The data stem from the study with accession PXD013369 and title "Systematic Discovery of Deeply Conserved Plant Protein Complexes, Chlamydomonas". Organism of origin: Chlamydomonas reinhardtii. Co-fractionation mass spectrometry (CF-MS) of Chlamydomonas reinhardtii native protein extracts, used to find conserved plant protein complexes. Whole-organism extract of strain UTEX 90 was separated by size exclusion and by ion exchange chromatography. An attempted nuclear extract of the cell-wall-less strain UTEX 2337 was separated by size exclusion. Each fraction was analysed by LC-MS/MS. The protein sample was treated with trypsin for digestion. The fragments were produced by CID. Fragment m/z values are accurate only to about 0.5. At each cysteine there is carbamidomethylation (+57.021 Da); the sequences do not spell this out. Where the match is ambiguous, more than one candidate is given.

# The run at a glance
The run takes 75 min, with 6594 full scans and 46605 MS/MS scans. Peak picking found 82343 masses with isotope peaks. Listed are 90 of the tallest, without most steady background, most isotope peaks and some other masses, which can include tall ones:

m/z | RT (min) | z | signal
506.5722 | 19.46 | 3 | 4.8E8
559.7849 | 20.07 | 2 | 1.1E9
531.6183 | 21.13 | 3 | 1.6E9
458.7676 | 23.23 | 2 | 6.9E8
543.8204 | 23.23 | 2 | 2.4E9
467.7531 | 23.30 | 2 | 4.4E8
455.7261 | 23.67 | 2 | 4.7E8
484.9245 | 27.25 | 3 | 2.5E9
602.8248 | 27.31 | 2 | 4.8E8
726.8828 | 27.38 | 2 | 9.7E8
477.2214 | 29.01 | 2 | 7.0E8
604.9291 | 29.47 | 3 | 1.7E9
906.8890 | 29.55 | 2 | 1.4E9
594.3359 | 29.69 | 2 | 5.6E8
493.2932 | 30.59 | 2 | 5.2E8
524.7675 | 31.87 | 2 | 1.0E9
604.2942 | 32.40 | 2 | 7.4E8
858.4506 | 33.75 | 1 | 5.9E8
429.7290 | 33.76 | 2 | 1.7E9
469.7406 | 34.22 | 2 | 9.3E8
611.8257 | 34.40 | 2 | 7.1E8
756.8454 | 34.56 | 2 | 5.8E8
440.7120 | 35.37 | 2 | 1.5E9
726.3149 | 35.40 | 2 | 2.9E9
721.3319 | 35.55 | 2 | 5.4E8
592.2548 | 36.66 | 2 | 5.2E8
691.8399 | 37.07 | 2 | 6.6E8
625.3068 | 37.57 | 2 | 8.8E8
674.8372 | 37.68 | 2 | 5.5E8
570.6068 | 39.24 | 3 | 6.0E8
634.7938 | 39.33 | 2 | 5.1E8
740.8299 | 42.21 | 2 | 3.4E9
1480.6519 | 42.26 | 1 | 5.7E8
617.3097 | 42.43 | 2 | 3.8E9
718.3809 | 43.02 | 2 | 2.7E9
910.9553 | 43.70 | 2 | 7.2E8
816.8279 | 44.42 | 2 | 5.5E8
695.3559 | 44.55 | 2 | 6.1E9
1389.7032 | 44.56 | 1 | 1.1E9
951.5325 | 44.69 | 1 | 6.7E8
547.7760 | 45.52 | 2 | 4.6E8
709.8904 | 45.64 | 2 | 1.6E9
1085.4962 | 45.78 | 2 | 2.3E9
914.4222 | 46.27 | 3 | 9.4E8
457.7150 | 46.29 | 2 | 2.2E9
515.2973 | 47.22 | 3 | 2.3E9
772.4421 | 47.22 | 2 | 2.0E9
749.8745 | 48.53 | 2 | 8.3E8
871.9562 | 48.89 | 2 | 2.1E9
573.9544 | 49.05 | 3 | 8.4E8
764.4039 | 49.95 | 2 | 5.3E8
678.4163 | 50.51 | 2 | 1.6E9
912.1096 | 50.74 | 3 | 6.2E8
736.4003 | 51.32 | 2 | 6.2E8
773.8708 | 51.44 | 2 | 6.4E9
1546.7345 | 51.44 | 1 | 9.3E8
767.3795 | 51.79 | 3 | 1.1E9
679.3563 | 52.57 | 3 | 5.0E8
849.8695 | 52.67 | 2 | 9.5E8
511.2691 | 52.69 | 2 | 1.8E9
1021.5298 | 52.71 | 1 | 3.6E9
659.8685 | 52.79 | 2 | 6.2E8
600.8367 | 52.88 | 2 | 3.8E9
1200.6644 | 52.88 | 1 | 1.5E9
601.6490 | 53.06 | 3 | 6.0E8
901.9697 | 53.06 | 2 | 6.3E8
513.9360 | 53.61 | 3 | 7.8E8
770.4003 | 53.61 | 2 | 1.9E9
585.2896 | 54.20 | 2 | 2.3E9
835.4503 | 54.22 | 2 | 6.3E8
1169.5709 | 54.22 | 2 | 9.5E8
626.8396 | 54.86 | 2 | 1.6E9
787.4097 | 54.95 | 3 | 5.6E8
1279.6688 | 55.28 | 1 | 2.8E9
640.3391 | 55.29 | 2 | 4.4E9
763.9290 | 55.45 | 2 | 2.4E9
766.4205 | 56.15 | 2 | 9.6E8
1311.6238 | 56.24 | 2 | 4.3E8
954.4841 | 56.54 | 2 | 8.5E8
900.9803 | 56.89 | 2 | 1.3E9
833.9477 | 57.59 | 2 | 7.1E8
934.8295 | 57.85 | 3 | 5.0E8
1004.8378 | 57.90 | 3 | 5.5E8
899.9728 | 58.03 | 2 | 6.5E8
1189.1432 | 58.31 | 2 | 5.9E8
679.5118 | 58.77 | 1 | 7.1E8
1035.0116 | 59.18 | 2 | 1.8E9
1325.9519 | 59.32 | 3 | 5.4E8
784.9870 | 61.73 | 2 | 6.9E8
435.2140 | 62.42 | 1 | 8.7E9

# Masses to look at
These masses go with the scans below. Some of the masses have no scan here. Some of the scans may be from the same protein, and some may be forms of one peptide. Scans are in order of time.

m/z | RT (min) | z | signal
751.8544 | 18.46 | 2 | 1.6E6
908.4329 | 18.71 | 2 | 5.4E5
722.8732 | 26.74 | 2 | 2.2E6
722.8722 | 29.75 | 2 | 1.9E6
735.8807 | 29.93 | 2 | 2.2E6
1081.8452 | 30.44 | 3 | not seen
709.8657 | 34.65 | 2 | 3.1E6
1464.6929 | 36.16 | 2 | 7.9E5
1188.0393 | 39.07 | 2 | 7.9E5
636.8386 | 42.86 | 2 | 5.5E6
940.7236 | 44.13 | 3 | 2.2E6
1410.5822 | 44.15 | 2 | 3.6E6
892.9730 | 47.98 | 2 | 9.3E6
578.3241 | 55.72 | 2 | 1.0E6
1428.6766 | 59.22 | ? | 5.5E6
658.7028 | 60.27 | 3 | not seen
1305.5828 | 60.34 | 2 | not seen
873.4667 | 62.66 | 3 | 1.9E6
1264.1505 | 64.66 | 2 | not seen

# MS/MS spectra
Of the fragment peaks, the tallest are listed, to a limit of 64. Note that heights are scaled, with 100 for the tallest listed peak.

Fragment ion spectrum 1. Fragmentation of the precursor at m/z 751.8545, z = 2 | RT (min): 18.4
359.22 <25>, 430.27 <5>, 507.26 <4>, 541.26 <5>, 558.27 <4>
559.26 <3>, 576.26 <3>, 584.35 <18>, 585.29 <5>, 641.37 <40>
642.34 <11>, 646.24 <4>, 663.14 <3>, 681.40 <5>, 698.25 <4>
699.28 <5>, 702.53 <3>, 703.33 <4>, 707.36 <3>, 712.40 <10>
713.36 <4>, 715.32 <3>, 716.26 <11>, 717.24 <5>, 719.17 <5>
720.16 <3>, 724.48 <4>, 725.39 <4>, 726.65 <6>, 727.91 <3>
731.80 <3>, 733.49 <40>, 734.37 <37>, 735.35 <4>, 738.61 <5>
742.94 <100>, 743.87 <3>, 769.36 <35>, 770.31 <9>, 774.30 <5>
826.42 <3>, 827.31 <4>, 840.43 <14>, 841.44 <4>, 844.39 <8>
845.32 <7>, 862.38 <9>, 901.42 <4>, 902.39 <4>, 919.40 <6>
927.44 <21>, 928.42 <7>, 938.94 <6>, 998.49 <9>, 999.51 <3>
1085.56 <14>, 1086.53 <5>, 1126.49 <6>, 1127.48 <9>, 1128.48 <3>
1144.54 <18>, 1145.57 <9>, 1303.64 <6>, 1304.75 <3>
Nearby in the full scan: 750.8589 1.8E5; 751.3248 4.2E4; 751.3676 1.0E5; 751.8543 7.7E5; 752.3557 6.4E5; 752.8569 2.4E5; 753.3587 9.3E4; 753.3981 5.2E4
Hits:
* QASMSASAGAGPGAPSR	99%
Assigned peaks:
742.94,prec-H2O++
641.37,y7+
769.36,y9+
359.22,y3+
927.44,y11+
584.35,y6+
1144.54,b14+
840.43,y10+
1085.56,y13+
716.26,b8-H2O+
642.34,y7+ isotope
712.40,y8+
770.31,y9+ isotope
998.49,y12+
862.38,b10+
1127.48,b14-NH3+
1145.57,b14+ isotope
844.39,b10-H2O+
928.42,y11+ isotope
1126.49,b14-H2O+
919.40,b11+
1303.64,y15+
1086.53,y13+ isotope
585.29,y6+ isotope
774.30,b9-NH3+
430.27,y4+
841.44,y10+ isotope
901.42,b11-H2O+
713.36,y8+ isotope
558.27,b6-H2O+
646.24,b7-NH3+
1304.75,y15+ isotope
1128.48,b14-NH3+ isotope
663.14,b7+
576.26,b6+

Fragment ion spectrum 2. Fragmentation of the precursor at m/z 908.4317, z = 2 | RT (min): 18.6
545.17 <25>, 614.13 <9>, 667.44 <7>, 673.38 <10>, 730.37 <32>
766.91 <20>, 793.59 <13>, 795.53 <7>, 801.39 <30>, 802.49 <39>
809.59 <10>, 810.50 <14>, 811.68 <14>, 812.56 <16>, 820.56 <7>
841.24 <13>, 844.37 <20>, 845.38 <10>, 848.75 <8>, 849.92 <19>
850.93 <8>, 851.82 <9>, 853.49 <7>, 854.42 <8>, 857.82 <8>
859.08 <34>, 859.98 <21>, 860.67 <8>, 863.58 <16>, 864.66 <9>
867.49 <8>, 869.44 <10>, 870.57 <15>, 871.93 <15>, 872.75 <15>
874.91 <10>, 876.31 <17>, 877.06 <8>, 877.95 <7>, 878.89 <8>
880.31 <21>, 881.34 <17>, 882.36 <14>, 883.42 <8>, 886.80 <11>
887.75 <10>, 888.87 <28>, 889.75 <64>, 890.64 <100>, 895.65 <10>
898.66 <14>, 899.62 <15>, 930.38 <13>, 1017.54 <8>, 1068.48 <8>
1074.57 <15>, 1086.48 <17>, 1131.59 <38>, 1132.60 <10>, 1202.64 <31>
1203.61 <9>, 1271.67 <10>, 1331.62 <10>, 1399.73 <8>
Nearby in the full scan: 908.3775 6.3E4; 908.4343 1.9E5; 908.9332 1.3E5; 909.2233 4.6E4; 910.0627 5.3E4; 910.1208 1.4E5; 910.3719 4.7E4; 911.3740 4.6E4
Hits:
* VLAGGSEAGGSEAGGAGAGAGGR	99%
Assigned peaks:
802.49,y21++
1131.59,y15+
859.08,y22++
730.37,y10+
1202.64,y16+
801.39,y11+
545.17,y7+
766.91,y20++
1086.48,b13+
1074.57,y14+
899.62,prec-H2O++
930.38,y12+
1132.60,y15+ isotope
673.38,y9+
1271.67,b16+
1331.62,y17+
1203.61,y16+ isotope
614.13,b7+
1017.54,y13+
1399.73,b18+
1068.48,b13-H2O+
667.44,b8-H2O+

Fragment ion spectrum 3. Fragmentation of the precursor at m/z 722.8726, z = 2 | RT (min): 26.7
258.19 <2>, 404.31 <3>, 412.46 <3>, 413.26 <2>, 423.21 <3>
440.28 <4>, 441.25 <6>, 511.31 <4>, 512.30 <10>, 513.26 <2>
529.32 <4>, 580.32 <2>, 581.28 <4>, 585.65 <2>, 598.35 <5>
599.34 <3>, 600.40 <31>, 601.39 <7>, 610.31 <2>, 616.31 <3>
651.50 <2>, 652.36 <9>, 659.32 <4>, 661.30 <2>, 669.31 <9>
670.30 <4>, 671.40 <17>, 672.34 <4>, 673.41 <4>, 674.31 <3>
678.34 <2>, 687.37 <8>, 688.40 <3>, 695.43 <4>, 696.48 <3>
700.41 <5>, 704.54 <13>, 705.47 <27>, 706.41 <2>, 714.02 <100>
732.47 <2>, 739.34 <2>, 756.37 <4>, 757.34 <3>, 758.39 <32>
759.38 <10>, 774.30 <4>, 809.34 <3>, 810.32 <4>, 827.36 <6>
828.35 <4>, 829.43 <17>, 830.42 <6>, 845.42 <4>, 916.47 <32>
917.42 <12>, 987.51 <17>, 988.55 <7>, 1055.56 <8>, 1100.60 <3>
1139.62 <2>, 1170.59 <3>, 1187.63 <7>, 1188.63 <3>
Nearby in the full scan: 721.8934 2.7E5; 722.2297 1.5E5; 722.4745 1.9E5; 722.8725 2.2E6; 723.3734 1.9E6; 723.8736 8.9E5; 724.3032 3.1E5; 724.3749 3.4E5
Hits:
* QESLASASAPVAASR	99%
Assigned peaks:
714.02,prec-H2O++
916.47,y10+
758.39,y8+
600.40,y6+
829.43,y9+
671.40,y7+
987.51,y11+
917.42,y10+ isotope
512.30,b5-NH3+
759.38,y8+ isotope
669.31,b7-H2O+
687.37,b7+
988.55,y11+ isotope
601.39,y6+ isotope
1187.63,y13+
441.25,b4-NH3+
830.42,y9+ isotope
827.36,b9-H2O+
598.35,b6-H2O+
845.42,b9+
529.32,b5+
511.31,b5-H2O+
672.34,y7+ isotope
440.28,b4-H2O+
774.30,b8+
756.37,b8-H2O+
1100.60,y12+
1188.63,y13+ isotope
404.31,y4+
616.31,b6+
688.40,b7+ isotope
1170.59,y13-NH3+
258.19,b2+
513.26,b5-NH3+ isotope

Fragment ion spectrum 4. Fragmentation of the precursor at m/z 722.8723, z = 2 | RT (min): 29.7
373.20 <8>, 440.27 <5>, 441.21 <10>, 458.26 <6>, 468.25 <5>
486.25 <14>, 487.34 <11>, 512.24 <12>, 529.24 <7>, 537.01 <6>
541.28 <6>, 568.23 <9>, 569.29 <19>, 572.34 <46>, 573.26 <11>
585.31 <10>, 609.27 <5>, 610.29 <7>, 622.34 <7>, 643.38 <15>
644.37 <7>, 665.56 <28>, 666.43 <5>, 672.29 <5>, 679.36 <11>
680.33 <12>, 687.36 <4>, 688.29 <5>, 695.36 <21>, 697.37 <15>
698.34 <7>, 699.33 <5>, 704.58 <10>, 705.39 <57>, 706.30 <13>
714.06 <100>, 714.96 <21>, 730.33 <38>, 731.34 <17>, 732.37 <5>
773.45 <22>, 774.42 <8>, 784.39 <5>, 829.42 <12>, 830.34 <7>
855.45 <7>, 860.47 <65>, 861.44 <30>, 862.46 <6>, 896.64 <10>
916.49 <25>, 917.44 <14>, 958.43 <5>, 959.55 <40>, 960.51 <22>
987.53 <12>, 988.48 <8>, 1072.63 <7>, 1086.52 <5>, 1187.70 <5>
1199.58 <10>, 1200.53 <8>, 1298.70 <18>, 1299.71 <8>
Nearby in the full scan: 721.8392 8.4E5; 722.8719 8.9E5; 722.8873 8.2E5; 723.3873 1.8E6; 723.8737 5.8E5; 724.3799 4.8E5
Hits:
* QESLASVSAPAAASR	99%
Assigned peaks:
714.06,prec-H2O++
572.34,y6+
730.33,y8+
916.49,y10+
1298.70,y14-H2O+
731.34,y8+ isotope
643.38,y7+
697.37,b7-H2O+
917.44,y10+ isotope
987.53,y11+
829.42,y9+
512.24,b5-NH3+
573.26,y6+ isotope
441.21,b4-NH3+
988.48,y11+ isotope
830.34,y9+ isotope
529.24,b5+
644.37,y7+ isotope
855.45,b9-H2O+
1187.70,y13+
440.27,b4-H2O+
784.39,b8-H2O+
687.36,a7+

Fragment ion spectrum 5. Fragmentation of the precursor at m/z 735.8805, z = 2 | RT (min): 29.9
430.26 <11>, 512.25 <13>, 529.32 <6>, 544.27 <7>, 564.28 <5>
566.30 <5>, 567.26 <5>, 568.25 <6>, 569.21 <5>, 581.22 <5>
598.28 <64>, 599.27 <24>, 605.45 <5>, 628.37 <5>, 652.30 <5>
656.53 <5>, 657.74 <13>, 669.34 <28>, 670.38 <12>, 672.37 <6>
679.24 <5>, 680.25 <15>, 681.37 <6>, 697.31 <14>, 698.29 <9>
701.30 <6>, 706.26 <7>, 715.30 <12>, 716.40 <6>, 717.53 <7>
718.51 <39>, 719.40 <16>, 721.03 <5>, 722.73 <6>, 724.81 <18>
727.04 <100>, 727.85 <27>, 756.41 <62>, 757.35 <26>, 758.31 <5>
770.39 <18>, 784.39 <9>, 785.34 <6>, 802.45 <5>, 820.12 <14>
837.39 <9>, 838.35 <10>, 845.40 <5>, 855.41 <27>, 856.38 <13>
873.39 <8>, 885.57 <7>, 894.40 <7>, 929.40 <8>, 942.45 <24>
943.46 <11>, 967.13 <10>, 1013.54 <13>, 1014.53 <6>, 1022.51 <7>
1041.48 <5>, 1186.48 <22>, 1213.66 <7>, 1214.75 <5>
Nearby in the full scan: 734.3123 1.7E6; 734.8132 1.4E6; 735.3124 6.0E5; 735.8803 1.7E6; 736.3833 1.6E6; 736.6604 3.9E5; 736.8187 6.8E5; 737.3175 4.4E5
Hits:
* QESLASVSAPAPASR	99%
Assigned peaks:
727.04,prec-H2O++
598.28,y6+
756.41,y8+
669.34,y7+
855.41,y9+ or b9-H2O+
757.35,y8+ isotope
942.45,y10+
697.31,b7-H2O+
1013.54,y11+
512.25,b5-NH3+
715.30,b7+
670.38,y7+ isotope
943.46,y10+ isotope
430.26,y4+
784.39,b8-H2O+
837.39,y9-H2O+
873.39,b9+
1213.66,y13+
716.40,b7+ isotope
1014.53,y11+ isotope
529.32,b5+
802.45,b8+
1041.48,b11+
581.22,y6-NH3+
845.40,a9+
652.30,y7-NH3+
1214.75,y13+ isotope

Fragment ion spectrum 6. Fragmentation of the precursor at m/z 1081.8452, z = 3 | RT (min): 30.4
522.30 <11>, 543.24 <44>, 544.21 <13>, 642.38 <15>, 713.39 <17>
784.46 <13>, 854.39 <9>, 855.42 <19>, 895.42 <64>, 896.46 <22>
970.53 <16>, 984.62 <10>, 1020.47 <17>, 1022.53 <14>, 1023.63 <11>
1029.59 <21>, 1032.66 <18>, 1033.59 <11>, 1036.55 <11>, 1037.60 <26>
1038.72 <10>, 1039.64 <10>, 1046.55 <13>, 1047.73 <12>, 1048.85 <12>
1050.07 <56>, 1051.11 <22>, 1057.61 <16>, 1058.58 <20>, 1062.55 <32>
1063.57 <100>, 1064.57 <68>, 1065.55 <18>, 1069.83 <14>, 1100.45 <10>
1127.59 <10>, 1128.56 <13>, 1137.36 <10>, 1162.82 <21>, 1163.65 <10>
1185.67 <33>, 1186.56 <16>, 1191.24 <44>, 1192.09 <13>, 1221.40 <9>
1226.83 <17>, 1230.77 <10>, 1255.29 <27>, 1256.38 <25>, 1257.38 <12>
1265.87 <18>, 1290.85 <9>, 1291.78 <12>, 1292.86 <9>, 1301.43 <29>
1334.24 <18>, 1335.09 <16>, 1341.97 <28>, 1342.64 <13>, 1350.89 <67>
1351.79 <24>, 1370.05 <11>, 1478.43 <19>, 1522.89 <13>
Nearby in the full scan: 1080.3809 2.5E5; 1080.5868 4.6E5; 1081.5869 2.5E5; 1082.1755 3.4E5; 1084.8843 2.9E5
Hits:
* QASMSASAGAGPGAPSRQESSAAGASDAAAVPAEAR as its M+1 isotope	95%
Assigned peaks:
1350.89,b31++
1050.07,y22++
1191.24,y26++
543.24,y5+
1185.67,y13+
1301.43,b30++
1255.29,y28++
1162.82,y25++
1029.59,b23++
855.42,y9+
1265.87,b29++
1334.24,y30++
713.39,y7+
1226.83,y27++
1057.61,y11+
1186.56,y13+ isotope
970.53,y10+
642.38,y6+
784.46,y8+
544.21,y5+ isotope
1128.56,y12+
1370.05,y31++
1137.36,b26++
1290.85,y29++

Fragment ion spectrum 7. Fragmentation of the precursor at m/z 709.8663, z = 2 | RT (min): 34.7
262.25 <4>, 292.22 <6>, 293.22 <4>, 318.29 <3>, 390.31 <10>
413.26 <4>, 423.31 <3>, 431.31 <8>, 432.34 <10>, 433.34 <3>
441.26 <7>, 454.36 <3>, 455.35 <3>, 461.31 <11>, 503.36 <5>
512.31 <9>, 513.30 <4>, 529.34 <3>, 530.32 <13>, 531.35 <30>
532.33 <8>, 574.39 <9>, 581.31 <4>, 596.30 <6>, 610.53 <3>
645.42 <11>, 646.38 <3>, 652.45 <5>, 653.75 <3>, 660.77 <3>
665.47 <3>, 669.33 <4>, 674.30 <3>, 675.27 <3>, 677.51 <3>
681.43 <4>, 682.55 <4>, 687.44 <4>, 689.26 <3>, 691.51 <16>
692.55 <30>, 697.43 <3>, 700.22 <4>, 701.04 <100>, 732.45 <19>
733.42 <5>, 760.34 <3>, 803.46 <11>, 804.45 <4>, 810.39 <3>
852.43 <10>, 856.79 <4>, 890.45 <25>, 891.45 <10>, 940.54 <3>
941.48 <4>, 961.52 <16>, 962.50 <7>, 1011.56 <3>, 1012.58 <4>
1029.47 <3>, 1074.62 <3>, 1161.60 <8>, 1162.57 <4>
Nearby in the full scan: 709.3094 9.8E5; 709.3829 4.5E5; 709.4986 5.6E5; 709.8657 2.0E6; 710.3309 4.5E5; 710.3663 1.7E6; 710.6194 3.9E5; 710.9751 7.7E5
Hits:
* QESLASASALAGASR	99%
Assigned peaks:
701.04,prec-H2O++
890.45,y10+
732.45,y8+
961.52,y11+
461.31,y5+
803.46,y9+
645.42,y7+
390.31,y4+
891.45,y10+ isotope
574.39,y6+
512.31,b5-NH3+
1161.60,y13+
441.26,b4-NH3+
962.50,y11+ isotope
733.42,y8+ isotope
1162.57,y13+ isotope
513.30,b5-NH3+ isotope
687.44,b7+
804.45,y9+ isotope
1012.58,b11-NH3+
941.48,b10-NH3+
669.33,b7-H2O+
262.25,y2+
1029.47,b11+
529.34,b5+
1011.56,b11-H2O+
940.54,b10-H2O+
1074.62,y12+
646.38,y7+ isotope

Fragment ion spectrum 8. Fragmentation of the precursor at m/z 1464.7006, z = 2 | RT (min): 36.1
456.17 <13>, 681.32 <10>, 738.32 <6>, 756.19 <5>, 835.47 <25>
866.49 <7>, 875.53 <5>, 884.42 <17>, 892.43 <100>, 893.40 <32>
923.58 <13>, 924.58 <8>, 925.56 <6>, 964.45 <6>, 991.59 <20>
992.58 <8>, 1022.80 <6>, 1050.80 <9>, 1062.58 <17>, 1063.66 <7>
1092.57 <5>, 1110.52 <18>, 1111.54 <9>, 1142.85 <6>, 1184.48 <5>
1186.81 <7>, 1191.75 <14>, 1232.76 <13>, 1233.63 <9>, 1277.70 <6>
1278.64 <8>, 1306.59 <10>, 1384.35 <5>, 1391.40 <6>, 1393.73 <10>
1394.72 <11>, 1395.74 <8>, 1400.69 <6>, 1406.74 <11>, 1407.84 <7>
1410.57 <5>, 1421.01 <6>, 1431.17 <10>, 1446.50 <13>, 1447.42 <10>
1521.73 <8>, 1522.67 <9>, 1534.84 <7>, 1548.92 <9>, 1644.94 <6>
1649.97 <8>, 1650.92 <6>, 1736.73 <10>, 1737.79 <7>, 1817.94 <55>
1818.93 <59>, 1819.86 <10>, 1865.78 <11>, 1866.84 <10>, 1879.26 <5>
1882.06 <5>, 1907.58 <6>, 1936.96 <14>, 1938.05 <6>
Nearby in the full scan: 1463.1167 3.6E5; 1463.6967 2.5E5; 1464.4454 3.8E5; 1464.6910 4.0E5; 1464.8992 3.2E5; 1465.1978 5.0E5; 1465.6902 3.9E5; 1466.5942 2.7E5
Hits:
* AGGLEQAQEPEPAQQSDEAVGPGGPAPPSR as its M+1 isotope	99%
Assigned peaks:
892.43,y10+
1818.93,y19+ isotope
1817.94,y19+
893.40,y10+ isotope
835.47,y9+
991.59,y11+
1110.52,b11+
1062.58,y12+
884.42,b9+
1191.75,y13+
1936.96,b19+
456.17,y4+
1394.72,y15+ isotope
1406.74,b14+
1865.78,b18+
1393.73,y15+
1306.59,y14+
681.32,y7+
1736.73,b17+
1866.84,b18+ isotope
1111.54,b11+ isotope
1522.67,y16+ isotope
992.58,y11+ isotope
1521.73,y16+
1278.64,b13+
1407.84,b14+ isotope
1737.79,b17+ isotope
1186.81,y24++
1063.66,y12+ isotope
866.49,b9-H2O+
1534.84,b15+
1022.80,y21++
1938.05,b19+ isotope
964.45,b10-NH3+
1092.57,b11-H2O+
875.53,y10-NH3+

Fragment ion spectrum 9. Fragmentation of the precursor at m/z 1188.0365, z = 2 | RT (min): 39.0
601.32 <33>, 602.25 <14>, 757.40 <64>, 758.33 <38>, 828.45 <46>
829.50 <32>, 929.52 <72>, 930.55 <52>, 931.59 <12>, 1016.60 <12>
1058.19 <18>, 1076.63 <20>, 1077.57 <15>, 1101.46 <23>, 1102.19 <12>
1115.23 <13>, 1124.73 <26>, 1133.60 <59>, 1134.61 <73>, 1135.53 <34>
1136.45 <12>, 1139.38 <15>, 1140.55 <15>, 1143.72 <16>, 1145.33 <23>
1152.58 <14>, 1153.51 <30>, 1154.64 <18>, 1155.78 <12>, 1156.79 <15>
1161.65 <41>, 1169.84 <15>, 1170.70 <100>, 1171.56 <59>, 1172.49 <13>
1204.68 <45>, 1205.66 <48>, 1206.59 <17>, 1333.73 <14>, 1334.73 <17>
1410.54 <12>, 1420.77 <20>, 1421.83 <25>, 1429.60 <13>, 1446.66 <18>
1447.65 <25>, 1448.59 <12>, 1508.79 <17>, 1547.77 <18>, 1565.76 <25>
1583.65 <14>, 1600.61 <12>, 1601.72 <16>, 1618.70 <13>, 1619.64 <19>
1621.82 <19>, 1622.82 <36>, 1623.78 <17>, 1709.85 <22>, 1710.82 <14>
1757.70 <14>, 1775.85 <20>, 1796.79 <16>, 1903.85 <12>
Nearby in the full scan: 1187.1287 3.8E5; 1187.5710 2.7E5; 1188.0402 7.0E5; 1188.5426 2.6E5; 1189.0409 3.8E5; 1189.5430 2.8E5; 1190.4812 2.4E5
Hits:
* SSSGSSSSSGGSSEAGFTAGVQQLGR	90%
Assigned peaks:
929.52,y9+
757.40,y7+
1133.60,y11+
930.55,y9+ isotope
828.45,y8+
1204.68,y12+
758.33,y7+ isotope
601.32,y5+
829.50,y8+ isotope
1153.51,b14-H2O+
1076.63,y10+
1420.77,y14+
1621.82,y17+
1154.64,b14-H2O+ isotope
1547.77,y16-NH3+
1446.66,b17+
1077.57,y10+ isotope
602.25,y5+ isotope
1333.73,y13+
1618.70,b19+
1600.61,b19-H2O+

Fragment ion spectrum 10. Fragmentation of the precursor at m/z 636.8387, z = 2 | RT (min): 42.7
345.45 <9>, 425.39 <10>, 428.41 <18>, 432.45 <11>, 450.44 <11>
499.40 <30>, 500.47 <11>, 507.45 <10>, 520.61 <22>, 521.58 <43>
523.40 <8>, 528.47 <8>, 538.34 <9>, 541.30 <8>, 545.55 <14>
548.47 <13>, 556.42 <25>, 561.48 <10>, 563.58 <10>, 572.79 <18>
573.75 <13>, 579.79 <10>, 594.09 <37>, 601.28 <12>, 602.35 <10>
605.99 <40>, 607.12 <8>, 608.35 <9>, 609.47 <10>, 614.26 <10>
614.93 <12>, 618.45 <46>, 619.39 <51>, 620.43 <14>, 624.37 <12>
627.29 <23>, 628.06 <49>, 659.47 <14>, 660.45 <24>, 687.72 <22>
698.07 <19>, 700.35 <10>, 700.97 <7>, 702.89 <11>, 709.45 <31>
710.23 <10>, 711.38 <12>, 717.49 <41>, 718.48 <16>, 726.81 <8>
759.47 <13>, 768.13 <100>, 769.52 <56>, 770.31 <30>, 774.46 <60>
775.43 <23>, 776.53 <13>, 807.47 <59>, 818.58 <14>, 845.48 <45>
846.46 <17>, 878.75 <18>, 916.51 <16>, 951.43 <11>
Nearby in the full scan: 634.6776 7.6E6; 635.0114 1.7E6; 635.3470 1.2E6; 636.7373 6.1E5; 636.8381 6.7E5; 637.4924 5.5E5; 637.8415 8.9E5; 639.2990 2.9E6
Hits:
* GADLAAGPGLQFR	99%
Assigned peaks:
774.46,y7+
628.06,prec-H2O++
845.48,y8+
717.49,y6+
499.40,b6+
556.42,b7+
775.43,y7+ isotope
428.41,b5+
846.46,y8+ isotope
718.48,y6+ isotope
916.51,y9+
500.47,b6+ isotope
450.44,y3+
563.58,y4+
538.34,b7-H2O+

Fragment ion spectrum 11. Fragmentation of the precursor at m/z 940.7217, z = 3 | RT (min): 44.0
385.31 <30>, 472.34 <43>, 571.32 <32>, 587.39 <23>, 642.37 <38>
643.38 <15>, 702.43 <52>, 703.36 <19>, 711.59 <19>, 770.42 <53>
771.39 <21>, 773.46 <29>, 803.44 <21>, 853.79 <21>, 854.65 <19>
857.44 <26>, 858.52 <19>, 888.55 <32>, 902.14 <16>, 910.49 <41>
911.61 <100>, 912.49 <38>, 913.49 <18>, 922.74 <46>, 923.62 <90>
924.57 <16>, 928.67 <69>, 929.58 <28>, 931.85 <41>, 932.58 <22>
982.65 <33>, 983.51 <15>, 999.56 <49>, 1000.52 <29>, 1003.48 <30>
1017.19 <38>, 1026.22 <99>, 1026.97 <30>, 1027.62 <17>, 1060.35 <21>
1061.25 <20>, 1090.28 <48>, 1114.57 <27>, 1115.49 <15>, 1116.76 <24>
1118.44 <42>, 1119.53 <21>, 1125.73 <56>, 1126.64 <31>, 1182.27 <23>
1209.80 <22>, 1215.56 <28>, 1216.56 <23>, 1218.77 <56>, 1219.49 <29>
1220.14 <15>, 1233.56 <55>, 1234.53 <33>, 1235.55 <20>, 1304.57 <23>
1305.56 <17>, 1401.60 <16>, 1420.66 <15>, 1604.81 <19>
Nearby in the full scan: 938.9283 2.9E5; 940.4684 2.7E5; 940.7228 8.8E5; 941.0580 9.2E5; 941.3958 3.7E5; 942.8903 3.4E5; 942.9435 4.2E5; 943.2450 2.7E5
Hits:
* AADAELAQSAADTDADADDDDADDSPLR	99%
Assigned peaks:
911.61,y17++
1026.22,y20++
1125.73,y22++
1218.77,b25++
1233.56,y11+
770.42,b8+
702.43,y6+
999.56,b11+
1090.28,y21++
472.34,y4+
1118.44,y10+
910.49,b10-H2O+
642.37,b7+
1234.53,y11+ isotope
982.65,y19++
571.32,b6+
888.55,y8+
1003.48,y9+
385.31,y3+
1000.52,b11+ isotope
773.46,y7+
1215.56,b13+
1114.57,b12+
857.44,b9+
587.39,y5+
1182.27,y23++
1304.57,y12+
803.44,y15++
771.39,b8+ isotope
1060.35,b22++
853.79,y16++
1119.53,y10+ isotope
703.36,y6+ isotope
1305.56,y12+ isotope
1401.60,b15+ or y13-H2O+
643.38,b7+ isotope
1115.49,b12+ isotope

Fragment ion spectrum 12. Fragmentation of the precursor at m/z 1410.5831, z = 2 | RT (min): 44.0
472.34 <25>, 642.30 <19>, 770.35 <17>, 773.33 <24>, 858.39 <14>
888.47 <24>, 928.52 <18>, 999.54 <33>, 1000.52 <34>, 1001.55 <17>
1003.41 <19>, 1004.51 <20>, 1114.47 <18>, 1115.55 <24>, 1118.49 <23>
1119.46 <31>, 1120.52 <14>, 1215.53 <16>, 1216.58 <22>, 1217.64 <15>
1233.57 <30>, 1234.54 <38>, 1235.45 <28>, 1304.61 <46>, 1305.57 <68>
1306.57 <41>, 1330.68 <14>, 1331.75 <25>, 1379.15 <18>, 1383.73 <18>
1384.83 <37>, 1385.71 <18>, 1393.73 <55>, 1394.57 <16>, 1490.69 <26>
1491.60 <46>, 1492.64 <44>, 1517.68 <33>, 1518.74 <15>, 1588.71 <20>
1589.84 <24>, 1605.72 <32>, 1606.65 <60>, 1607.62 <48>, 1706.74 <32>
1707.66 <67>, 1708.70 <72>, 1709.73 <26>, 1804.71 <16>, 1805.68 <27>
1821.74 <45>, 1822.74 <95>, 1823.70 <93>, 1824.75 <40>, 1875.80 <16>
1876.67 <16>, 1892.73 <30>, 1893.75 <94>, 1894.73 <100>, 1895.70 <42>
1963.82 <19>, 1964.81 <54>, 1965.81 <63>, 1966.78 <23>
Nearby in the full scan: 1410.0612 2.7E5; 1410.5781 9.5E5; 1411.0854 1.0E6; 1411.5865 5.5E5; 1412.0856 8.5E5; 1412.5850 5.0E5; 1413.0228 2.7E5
The same neutral mass as scan 11, in a different charge state and at about the same time. Shared peaks include scan 11's b13+, y4+, y7+, y8+, y9+, y10+, y11+ and y12+.
Hits:
* AADAELAQSAADTDADADDDDADDSPLR	99%
Assigned peaks:
1304.61,y12+
1821.74,y17+
999.54,b11+
1706.74,y16+
1605.72,y15+
1892.73,y18+
1233.57,y11+
1490.69,y14+
472.34,y4+
1589.84,y15-NH3+ isotope
888.47,y8+
773.33,y7+
1118.49,y10+
1216.58,y11-NH3+
1588.71,y15-NH3+
1003.41,y9+
1963.82,y19+
642.30,b7+
928.52,b10+
1114.47,b12+
1383.73,b15-H2O+
770.35,b8+
1875.80,y18-NH3+
1215.53,b13+
1804.71,y17-NH3+
1876.67,y18-NH3+ isotope
1217.64,y11-NH3+ isotope
1330.68,b14+

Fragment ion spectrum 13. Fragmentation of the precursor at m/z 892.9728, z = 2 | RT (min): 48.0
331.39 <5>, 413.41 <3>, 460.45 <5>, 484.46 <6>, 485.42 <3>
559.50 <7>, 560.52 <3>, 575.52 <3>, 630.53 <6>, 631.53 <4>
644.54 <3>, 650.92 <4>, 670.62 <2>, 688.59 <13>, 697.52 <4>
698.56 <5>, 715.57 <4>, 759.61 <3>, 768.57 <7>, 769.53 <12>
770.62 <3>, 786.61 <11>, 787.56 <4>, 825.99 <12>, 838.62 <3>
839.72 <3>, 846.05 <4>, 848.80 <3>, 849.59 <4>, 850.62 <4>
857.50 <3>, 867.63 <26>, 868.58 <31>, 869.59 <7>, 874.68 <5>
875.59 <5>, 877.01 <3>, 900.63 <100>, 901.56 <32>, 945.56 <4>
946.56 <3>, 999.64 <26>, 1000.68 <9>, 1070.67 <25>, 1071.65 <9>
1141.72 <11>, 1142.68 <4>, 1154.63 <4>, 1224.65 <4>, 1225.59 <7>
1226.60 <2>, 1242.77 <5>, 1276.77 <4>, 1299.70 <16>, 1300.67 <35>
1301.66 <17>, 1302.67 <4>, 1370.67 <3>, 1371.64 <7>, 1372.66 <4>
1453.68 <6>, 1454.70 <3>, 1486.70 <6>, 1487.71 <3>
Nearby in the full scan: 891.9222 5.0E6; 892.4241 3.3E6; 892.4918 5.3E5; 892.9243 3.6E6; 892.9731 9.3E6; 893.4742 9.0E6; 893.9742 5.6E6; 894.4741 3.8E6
Hits:
* IVESNTAAVPDLDTLAR	99%
Assigned peaks:
900.63,y8+
901.56,y8+ isotope
868.58,b9-NH3+
867.63,b9-H2O+
999.64,y9+
1070.67,y10+
688.59,y6+
769.53,b8-NH3+
786.61,b8+
1141.72,y11+
1000.68,y9+ isotope
1071.65,y10+ isotope
869.59,b9-NH3+ isotope
768.57,b8-H2O+
698.56,b7-NH3+
1242.77,y12+
460.45,y4+
787.56,b8+ isotope
715.57,b7+
1142.68,y11+ isotope
697.52,b7-H2O+
770.62,b8-NH3+ isotope
644.54,b6+
575.52,y5+

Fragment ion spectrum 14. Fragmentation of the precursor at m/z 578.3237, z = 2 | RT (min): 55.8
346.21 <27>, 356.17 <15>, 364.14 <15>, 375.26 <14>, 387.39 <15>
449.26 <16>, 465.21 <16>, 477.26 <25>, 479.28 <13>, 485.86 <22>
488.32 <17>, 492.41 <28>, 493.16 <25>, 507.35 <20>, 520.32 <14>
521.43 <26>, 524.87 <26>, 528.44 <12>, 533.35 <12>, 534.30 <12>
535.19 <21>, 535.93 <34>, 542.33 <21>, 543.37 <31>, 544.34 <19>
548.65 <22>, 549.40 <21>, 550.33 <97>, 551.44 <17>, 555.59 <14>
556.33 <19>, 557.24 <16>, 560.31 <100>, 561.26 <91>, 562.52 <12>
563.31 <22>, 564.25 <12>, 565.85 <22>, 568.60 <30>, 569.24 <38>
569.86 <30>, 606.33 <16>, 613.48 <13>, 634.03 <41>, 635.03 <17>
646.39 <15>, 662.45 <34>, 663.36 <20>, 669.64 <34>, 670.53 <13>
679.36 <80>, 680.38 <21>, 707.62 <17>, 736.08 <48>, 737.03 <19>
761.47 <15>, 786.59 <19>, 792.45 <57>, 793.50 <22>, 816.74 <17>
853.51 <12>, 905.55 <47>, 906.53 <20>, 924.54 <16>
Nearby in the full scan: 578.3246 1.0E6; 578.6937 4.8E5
Hits:
* YSLLEYVLR	99%
Assigned peaks:
550.33,y4+
679.36,y5+
792.45,y6+
905.55,y7+
569.24,prec-H2O++
346.21,b3-H2O+
477.26,b4+
793.50,y6+ isotope
680.38,y5+ isotope
906.53,y7+ isotope
551.44,y4+ isotope
606.33,b5+
364.14,b3+
387.39,y3+

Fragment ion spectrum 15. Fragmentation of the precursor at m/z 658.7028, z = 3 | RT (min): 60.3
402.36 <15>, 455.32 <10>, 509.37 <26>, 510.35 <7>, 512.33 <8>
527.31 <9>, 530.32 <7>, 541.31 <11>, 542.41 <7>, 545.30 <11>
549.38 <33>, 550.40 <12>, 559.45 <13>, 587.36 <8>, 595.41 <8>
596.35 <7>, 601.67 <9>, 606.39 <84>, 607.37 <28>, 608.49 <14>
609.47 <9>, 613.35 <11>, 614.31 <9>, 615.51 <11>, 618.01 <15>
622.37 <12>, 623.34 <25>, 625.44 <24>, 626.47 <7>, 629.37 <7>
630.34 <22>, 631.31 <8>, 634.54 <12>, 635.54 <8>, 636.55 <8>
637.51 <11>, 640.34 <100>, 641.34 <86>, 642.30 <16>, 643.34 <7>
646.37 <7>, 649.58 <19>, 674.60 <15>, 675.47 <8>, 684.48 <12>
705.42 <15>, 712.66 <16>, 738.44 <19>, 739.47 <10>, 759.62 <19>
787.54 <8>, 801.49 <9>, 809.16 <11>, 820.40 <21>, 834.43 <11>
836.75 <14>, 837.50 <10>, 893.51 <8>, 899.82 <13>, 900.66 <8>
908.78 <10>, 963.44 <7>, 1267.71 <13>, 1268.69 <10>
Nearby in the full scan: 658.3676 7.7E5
Hits:
* GVAQVGLLGTLEEVGFNIR as its M+2 isotope	99%
Assigned peaks:
606.39,y5+
549.38,y4+
625.44,b7+
738.44,b8+
759.62,y14++
712.66,b15++
618.01,y11++
705.42,y6+
674.60,y12++
402.36,y3+
899.82,b18++ or y17-H2O++
1267.71,b13+
550.40,y4+ isotope
634.54,b13++
809.16,y15++
834.43,y7+
739.47,b8+ isotope
908.78,y17++
455.32,b5+
1268.69,b13+ isotope
512.33,b6+
963.44,y8+
626.47,b7+ isotope

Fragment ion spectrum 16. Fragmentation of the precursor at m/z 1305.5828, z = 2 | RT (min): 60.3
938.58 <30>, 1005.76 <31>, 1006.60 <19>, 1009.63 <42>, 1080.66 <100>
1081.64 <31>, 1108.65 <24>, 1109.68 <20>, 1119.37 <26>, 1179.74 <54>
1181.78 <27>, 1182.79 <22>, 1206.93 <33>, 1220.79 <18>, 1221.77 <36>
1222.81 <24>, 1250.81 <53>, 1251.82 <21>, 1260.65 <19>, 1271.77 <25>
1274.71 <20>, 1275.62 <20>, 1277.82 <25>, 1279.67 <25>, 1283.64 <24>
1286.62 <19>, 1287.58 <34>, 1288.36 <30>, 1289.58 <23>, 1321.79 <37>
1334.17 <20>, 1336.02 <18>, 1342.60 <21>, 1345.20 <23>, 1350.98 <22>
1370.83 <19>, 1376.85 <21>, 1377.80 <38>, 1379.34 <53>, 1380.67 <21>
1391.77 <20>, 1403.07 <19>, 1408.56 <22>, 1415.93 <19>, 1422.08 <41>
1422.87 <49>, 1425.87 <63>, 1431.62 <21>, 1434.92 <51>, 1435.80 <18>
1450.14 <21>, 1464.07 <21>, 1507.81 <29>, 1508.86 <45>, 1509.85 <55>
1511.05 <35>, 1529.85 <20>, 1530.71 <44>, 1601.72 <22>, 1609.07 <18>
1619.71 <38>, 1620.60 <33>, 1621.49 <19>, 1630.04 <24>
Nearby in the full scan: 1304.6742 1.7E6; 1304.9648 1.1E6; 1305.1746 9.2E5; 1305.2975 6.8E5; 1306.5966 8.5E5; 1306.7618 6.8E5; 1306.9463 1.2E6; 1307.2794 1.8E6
Hits:
* WDDDDDADEVLAAVAAAQGQGLEVH	90%
Assigned peaks:
1080.66,y11+
1179.74,y12+
1250.81,y13+
1434.92,y15+
1530.71,b14+
1009.63,y10+
1321.79,y14+
1081.64,y11+ isotope
938.58,y9+
1289.58,b11+
1601.72,b15+
1431.62,b13+
1251.82,y13+ isotope
1342.60,b12-H2O+
1435.80,y15+ isotope

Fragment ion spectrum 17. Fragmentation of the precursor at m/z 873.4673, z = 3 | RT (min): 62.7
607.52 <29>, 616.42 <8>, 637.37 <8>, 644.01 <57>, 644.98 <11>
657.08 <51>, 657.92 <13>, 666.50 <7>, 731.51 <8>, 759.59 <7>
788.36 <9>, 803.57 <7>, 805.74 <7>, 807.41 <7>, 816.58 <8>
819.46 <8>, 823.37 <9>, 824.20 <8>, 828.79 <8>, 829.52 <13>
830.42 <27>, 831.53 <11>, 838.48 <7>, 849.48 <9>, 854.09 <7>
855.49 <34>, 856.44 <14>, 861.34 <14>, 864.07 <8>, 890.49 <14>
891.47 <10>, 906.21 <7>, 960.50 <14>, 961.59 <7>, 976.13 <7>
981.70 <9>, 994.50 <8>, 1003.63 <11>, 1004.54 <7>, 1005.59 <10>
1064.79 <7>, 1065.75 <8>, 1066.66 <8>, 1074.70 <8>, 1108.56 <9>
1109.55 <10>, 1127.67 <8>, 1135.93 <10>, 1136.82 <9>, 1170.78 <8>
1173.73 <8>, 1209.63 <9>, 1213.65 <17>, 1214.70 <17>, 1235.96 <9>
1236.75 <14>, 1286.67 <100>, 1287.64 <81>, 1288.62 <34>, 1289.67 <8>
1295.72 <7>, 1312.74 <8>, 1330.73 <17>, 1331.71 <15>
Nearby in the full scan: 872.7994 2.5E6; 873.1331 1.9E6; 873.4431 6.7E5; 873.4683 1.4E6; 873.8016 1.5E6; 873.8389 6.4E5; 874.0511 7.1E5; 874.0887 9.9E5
Hits:
* KLDEVFEVLASVPWLSEDVLAEK as its M+2 isotope	99%
Assigned peaks:
1286.67,y11+
1287.64,y11+ isotope
644.01,y11++
657.08,b12-H2O++
607.52,b11-H2O++
1213.65,b11-H2O+
1330.73,b12+
1214.70,b11-H2O+ isotope
1331.71,b12+ isotope
960.50,b8+
890.49,y8+
861.34,b7+
1003.63,y9+
1135.93,b20++
891.47,y8+ isotope
864.07,b15++
616.42,b11++
1127.67,b10-NH3+
1312.74,b12-H2O+
1004.54,y9+ isotope
961.59,b8+ isotope
803.57,y7+
807.41,b14++

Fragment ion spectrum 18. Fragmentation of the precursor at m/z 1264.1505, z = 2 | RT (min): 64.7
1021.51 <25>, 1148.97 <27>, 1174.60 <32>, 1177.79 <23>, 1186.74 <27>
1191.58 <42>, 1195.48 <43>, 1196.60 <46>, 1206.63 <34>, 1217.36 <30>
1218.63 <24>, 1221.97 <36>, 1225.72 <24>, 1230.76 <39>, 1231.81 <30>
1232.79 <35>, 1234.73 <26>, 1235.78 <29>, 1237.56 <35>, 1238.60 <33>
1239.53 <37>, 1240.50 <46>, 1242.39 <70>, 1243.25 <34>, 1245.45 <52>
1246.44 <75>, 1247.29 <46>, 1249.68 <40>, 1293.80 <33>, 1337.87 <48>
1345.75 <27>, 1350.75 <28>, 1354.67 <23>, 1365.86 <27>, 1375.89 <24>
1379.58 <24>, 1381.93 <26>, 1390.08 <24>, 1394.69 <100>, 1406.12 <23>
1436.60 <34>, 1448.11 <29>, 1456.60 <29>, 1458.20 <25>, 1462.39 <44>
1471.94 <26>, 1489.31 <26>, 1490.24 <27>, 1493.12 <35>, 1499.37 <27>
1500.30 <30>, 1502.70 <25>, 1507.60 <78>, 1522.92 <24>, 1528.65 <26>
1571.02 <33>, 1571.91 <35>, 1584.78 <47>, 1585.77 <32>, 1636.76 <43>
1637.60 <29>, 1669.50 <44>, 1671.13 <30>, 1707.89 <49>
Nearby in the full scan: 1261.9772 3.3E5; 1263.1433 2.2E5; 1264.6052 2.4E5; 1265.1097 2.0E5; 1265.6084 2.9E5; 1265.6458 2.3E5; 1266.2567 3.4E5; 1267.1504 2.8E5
Hits: unknown

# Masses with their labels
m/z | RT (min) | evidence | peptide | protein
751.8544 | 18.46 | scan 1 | QASMSASAGAGPGAPSR | Uncharacterized protein (A0A2K3CUY1)
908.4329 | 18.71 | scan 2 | VLAGGSEAGGSEAGGAGAGAGGR | glutamate-5-semialdehyde dehydrogenase (A0A2K3DVH9)
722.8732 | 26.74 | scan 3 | QESLASASAPVAASR | Uncharacterized protein (A0A2K3CUY1)
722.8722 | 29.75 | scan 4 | QESLASVSAPAAASR | Uncharacterized protein (A0A2K3CUY1)
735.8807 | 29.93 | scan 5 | QESLASVSAPAPASR | Uncharacterized protein (A0A2K3CUY1)
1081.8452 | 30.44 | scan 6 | QASMSASAGAGPGAPSRQESSAAGASDAAAVPAEAR as its M+1 isotope | Uncharacterized protein (A0A2K3CUY1)
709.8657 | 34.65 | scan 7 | QESLASASALAGASR | Uncharacterized protein (A0A2K3CUY1)
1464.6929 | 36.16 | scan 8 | AGGLEQAQEPEPAQQSDEAVGPGGPAPPSR as its M+1 isotope | Uncharacterized protein (A0A2K3CUY1)
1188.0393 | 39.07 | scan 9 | SSSGSSSSSGGSSEAGFTAGVQQLGR | Uncharacterized protein (A0A2K3E286)
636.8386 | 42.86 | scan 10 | GADLAAGPGLQFR | Uncharacterized protein (A0A2K3E286)
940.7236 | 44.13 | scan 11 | AADAELAQSAADTDADADDDDADDSPLR | Uncharacterized protein (A0A2K3E286)
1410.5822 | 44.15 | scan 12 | AADAELAQSAADTDADADDDDADDSPLR | Uncharacterized protein (A0A2K3E286)
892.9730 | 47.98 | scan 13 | IVESNTAAVPDLDTLAR | Uncharacterized protein (A0A2K3E286)
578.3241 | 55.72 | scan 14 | YSLLEYVLR | chorismate mutase (A8J7L1)
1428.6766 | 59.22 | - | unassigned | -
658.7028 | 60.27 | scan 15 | GVAQVGLLGTLEEVGFNIR as its M+2 isotope | Uncharacterized protein (A0A2K3E286)
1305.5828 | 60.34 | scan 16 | WDDDDDADEVLAAVAAAQGQGLEVH | Uncharacterized protein (A0A2K3CUY1)
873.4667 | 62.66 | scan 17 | KLDEVFEVLASVPWLSEDVLAEK as its M+2 isotope | Uncharacterized protein (A0A2K3E286)
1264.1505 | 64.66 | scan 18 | unassigned | -

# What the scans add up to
- Scans 1, 3, 4, 5, 6, 7, 8 and 16: 8 peptides of Uncharacterized protein (CHLRE_16g682850v5, A0A2K3CUY1). These scans cover residues 531-590, 622-651, 697-732 and 840-864 of its 864 residues.
- Scans 9, 10, 11, 12, 13, 15 and 17: 6 peptides of Uncharacterized protein (CHLRE_02g099800v5, A0A2K3E286). These scans cover residues 92-117, 138-182, 202-224, 228-246 and 258-270 of its 336 residues.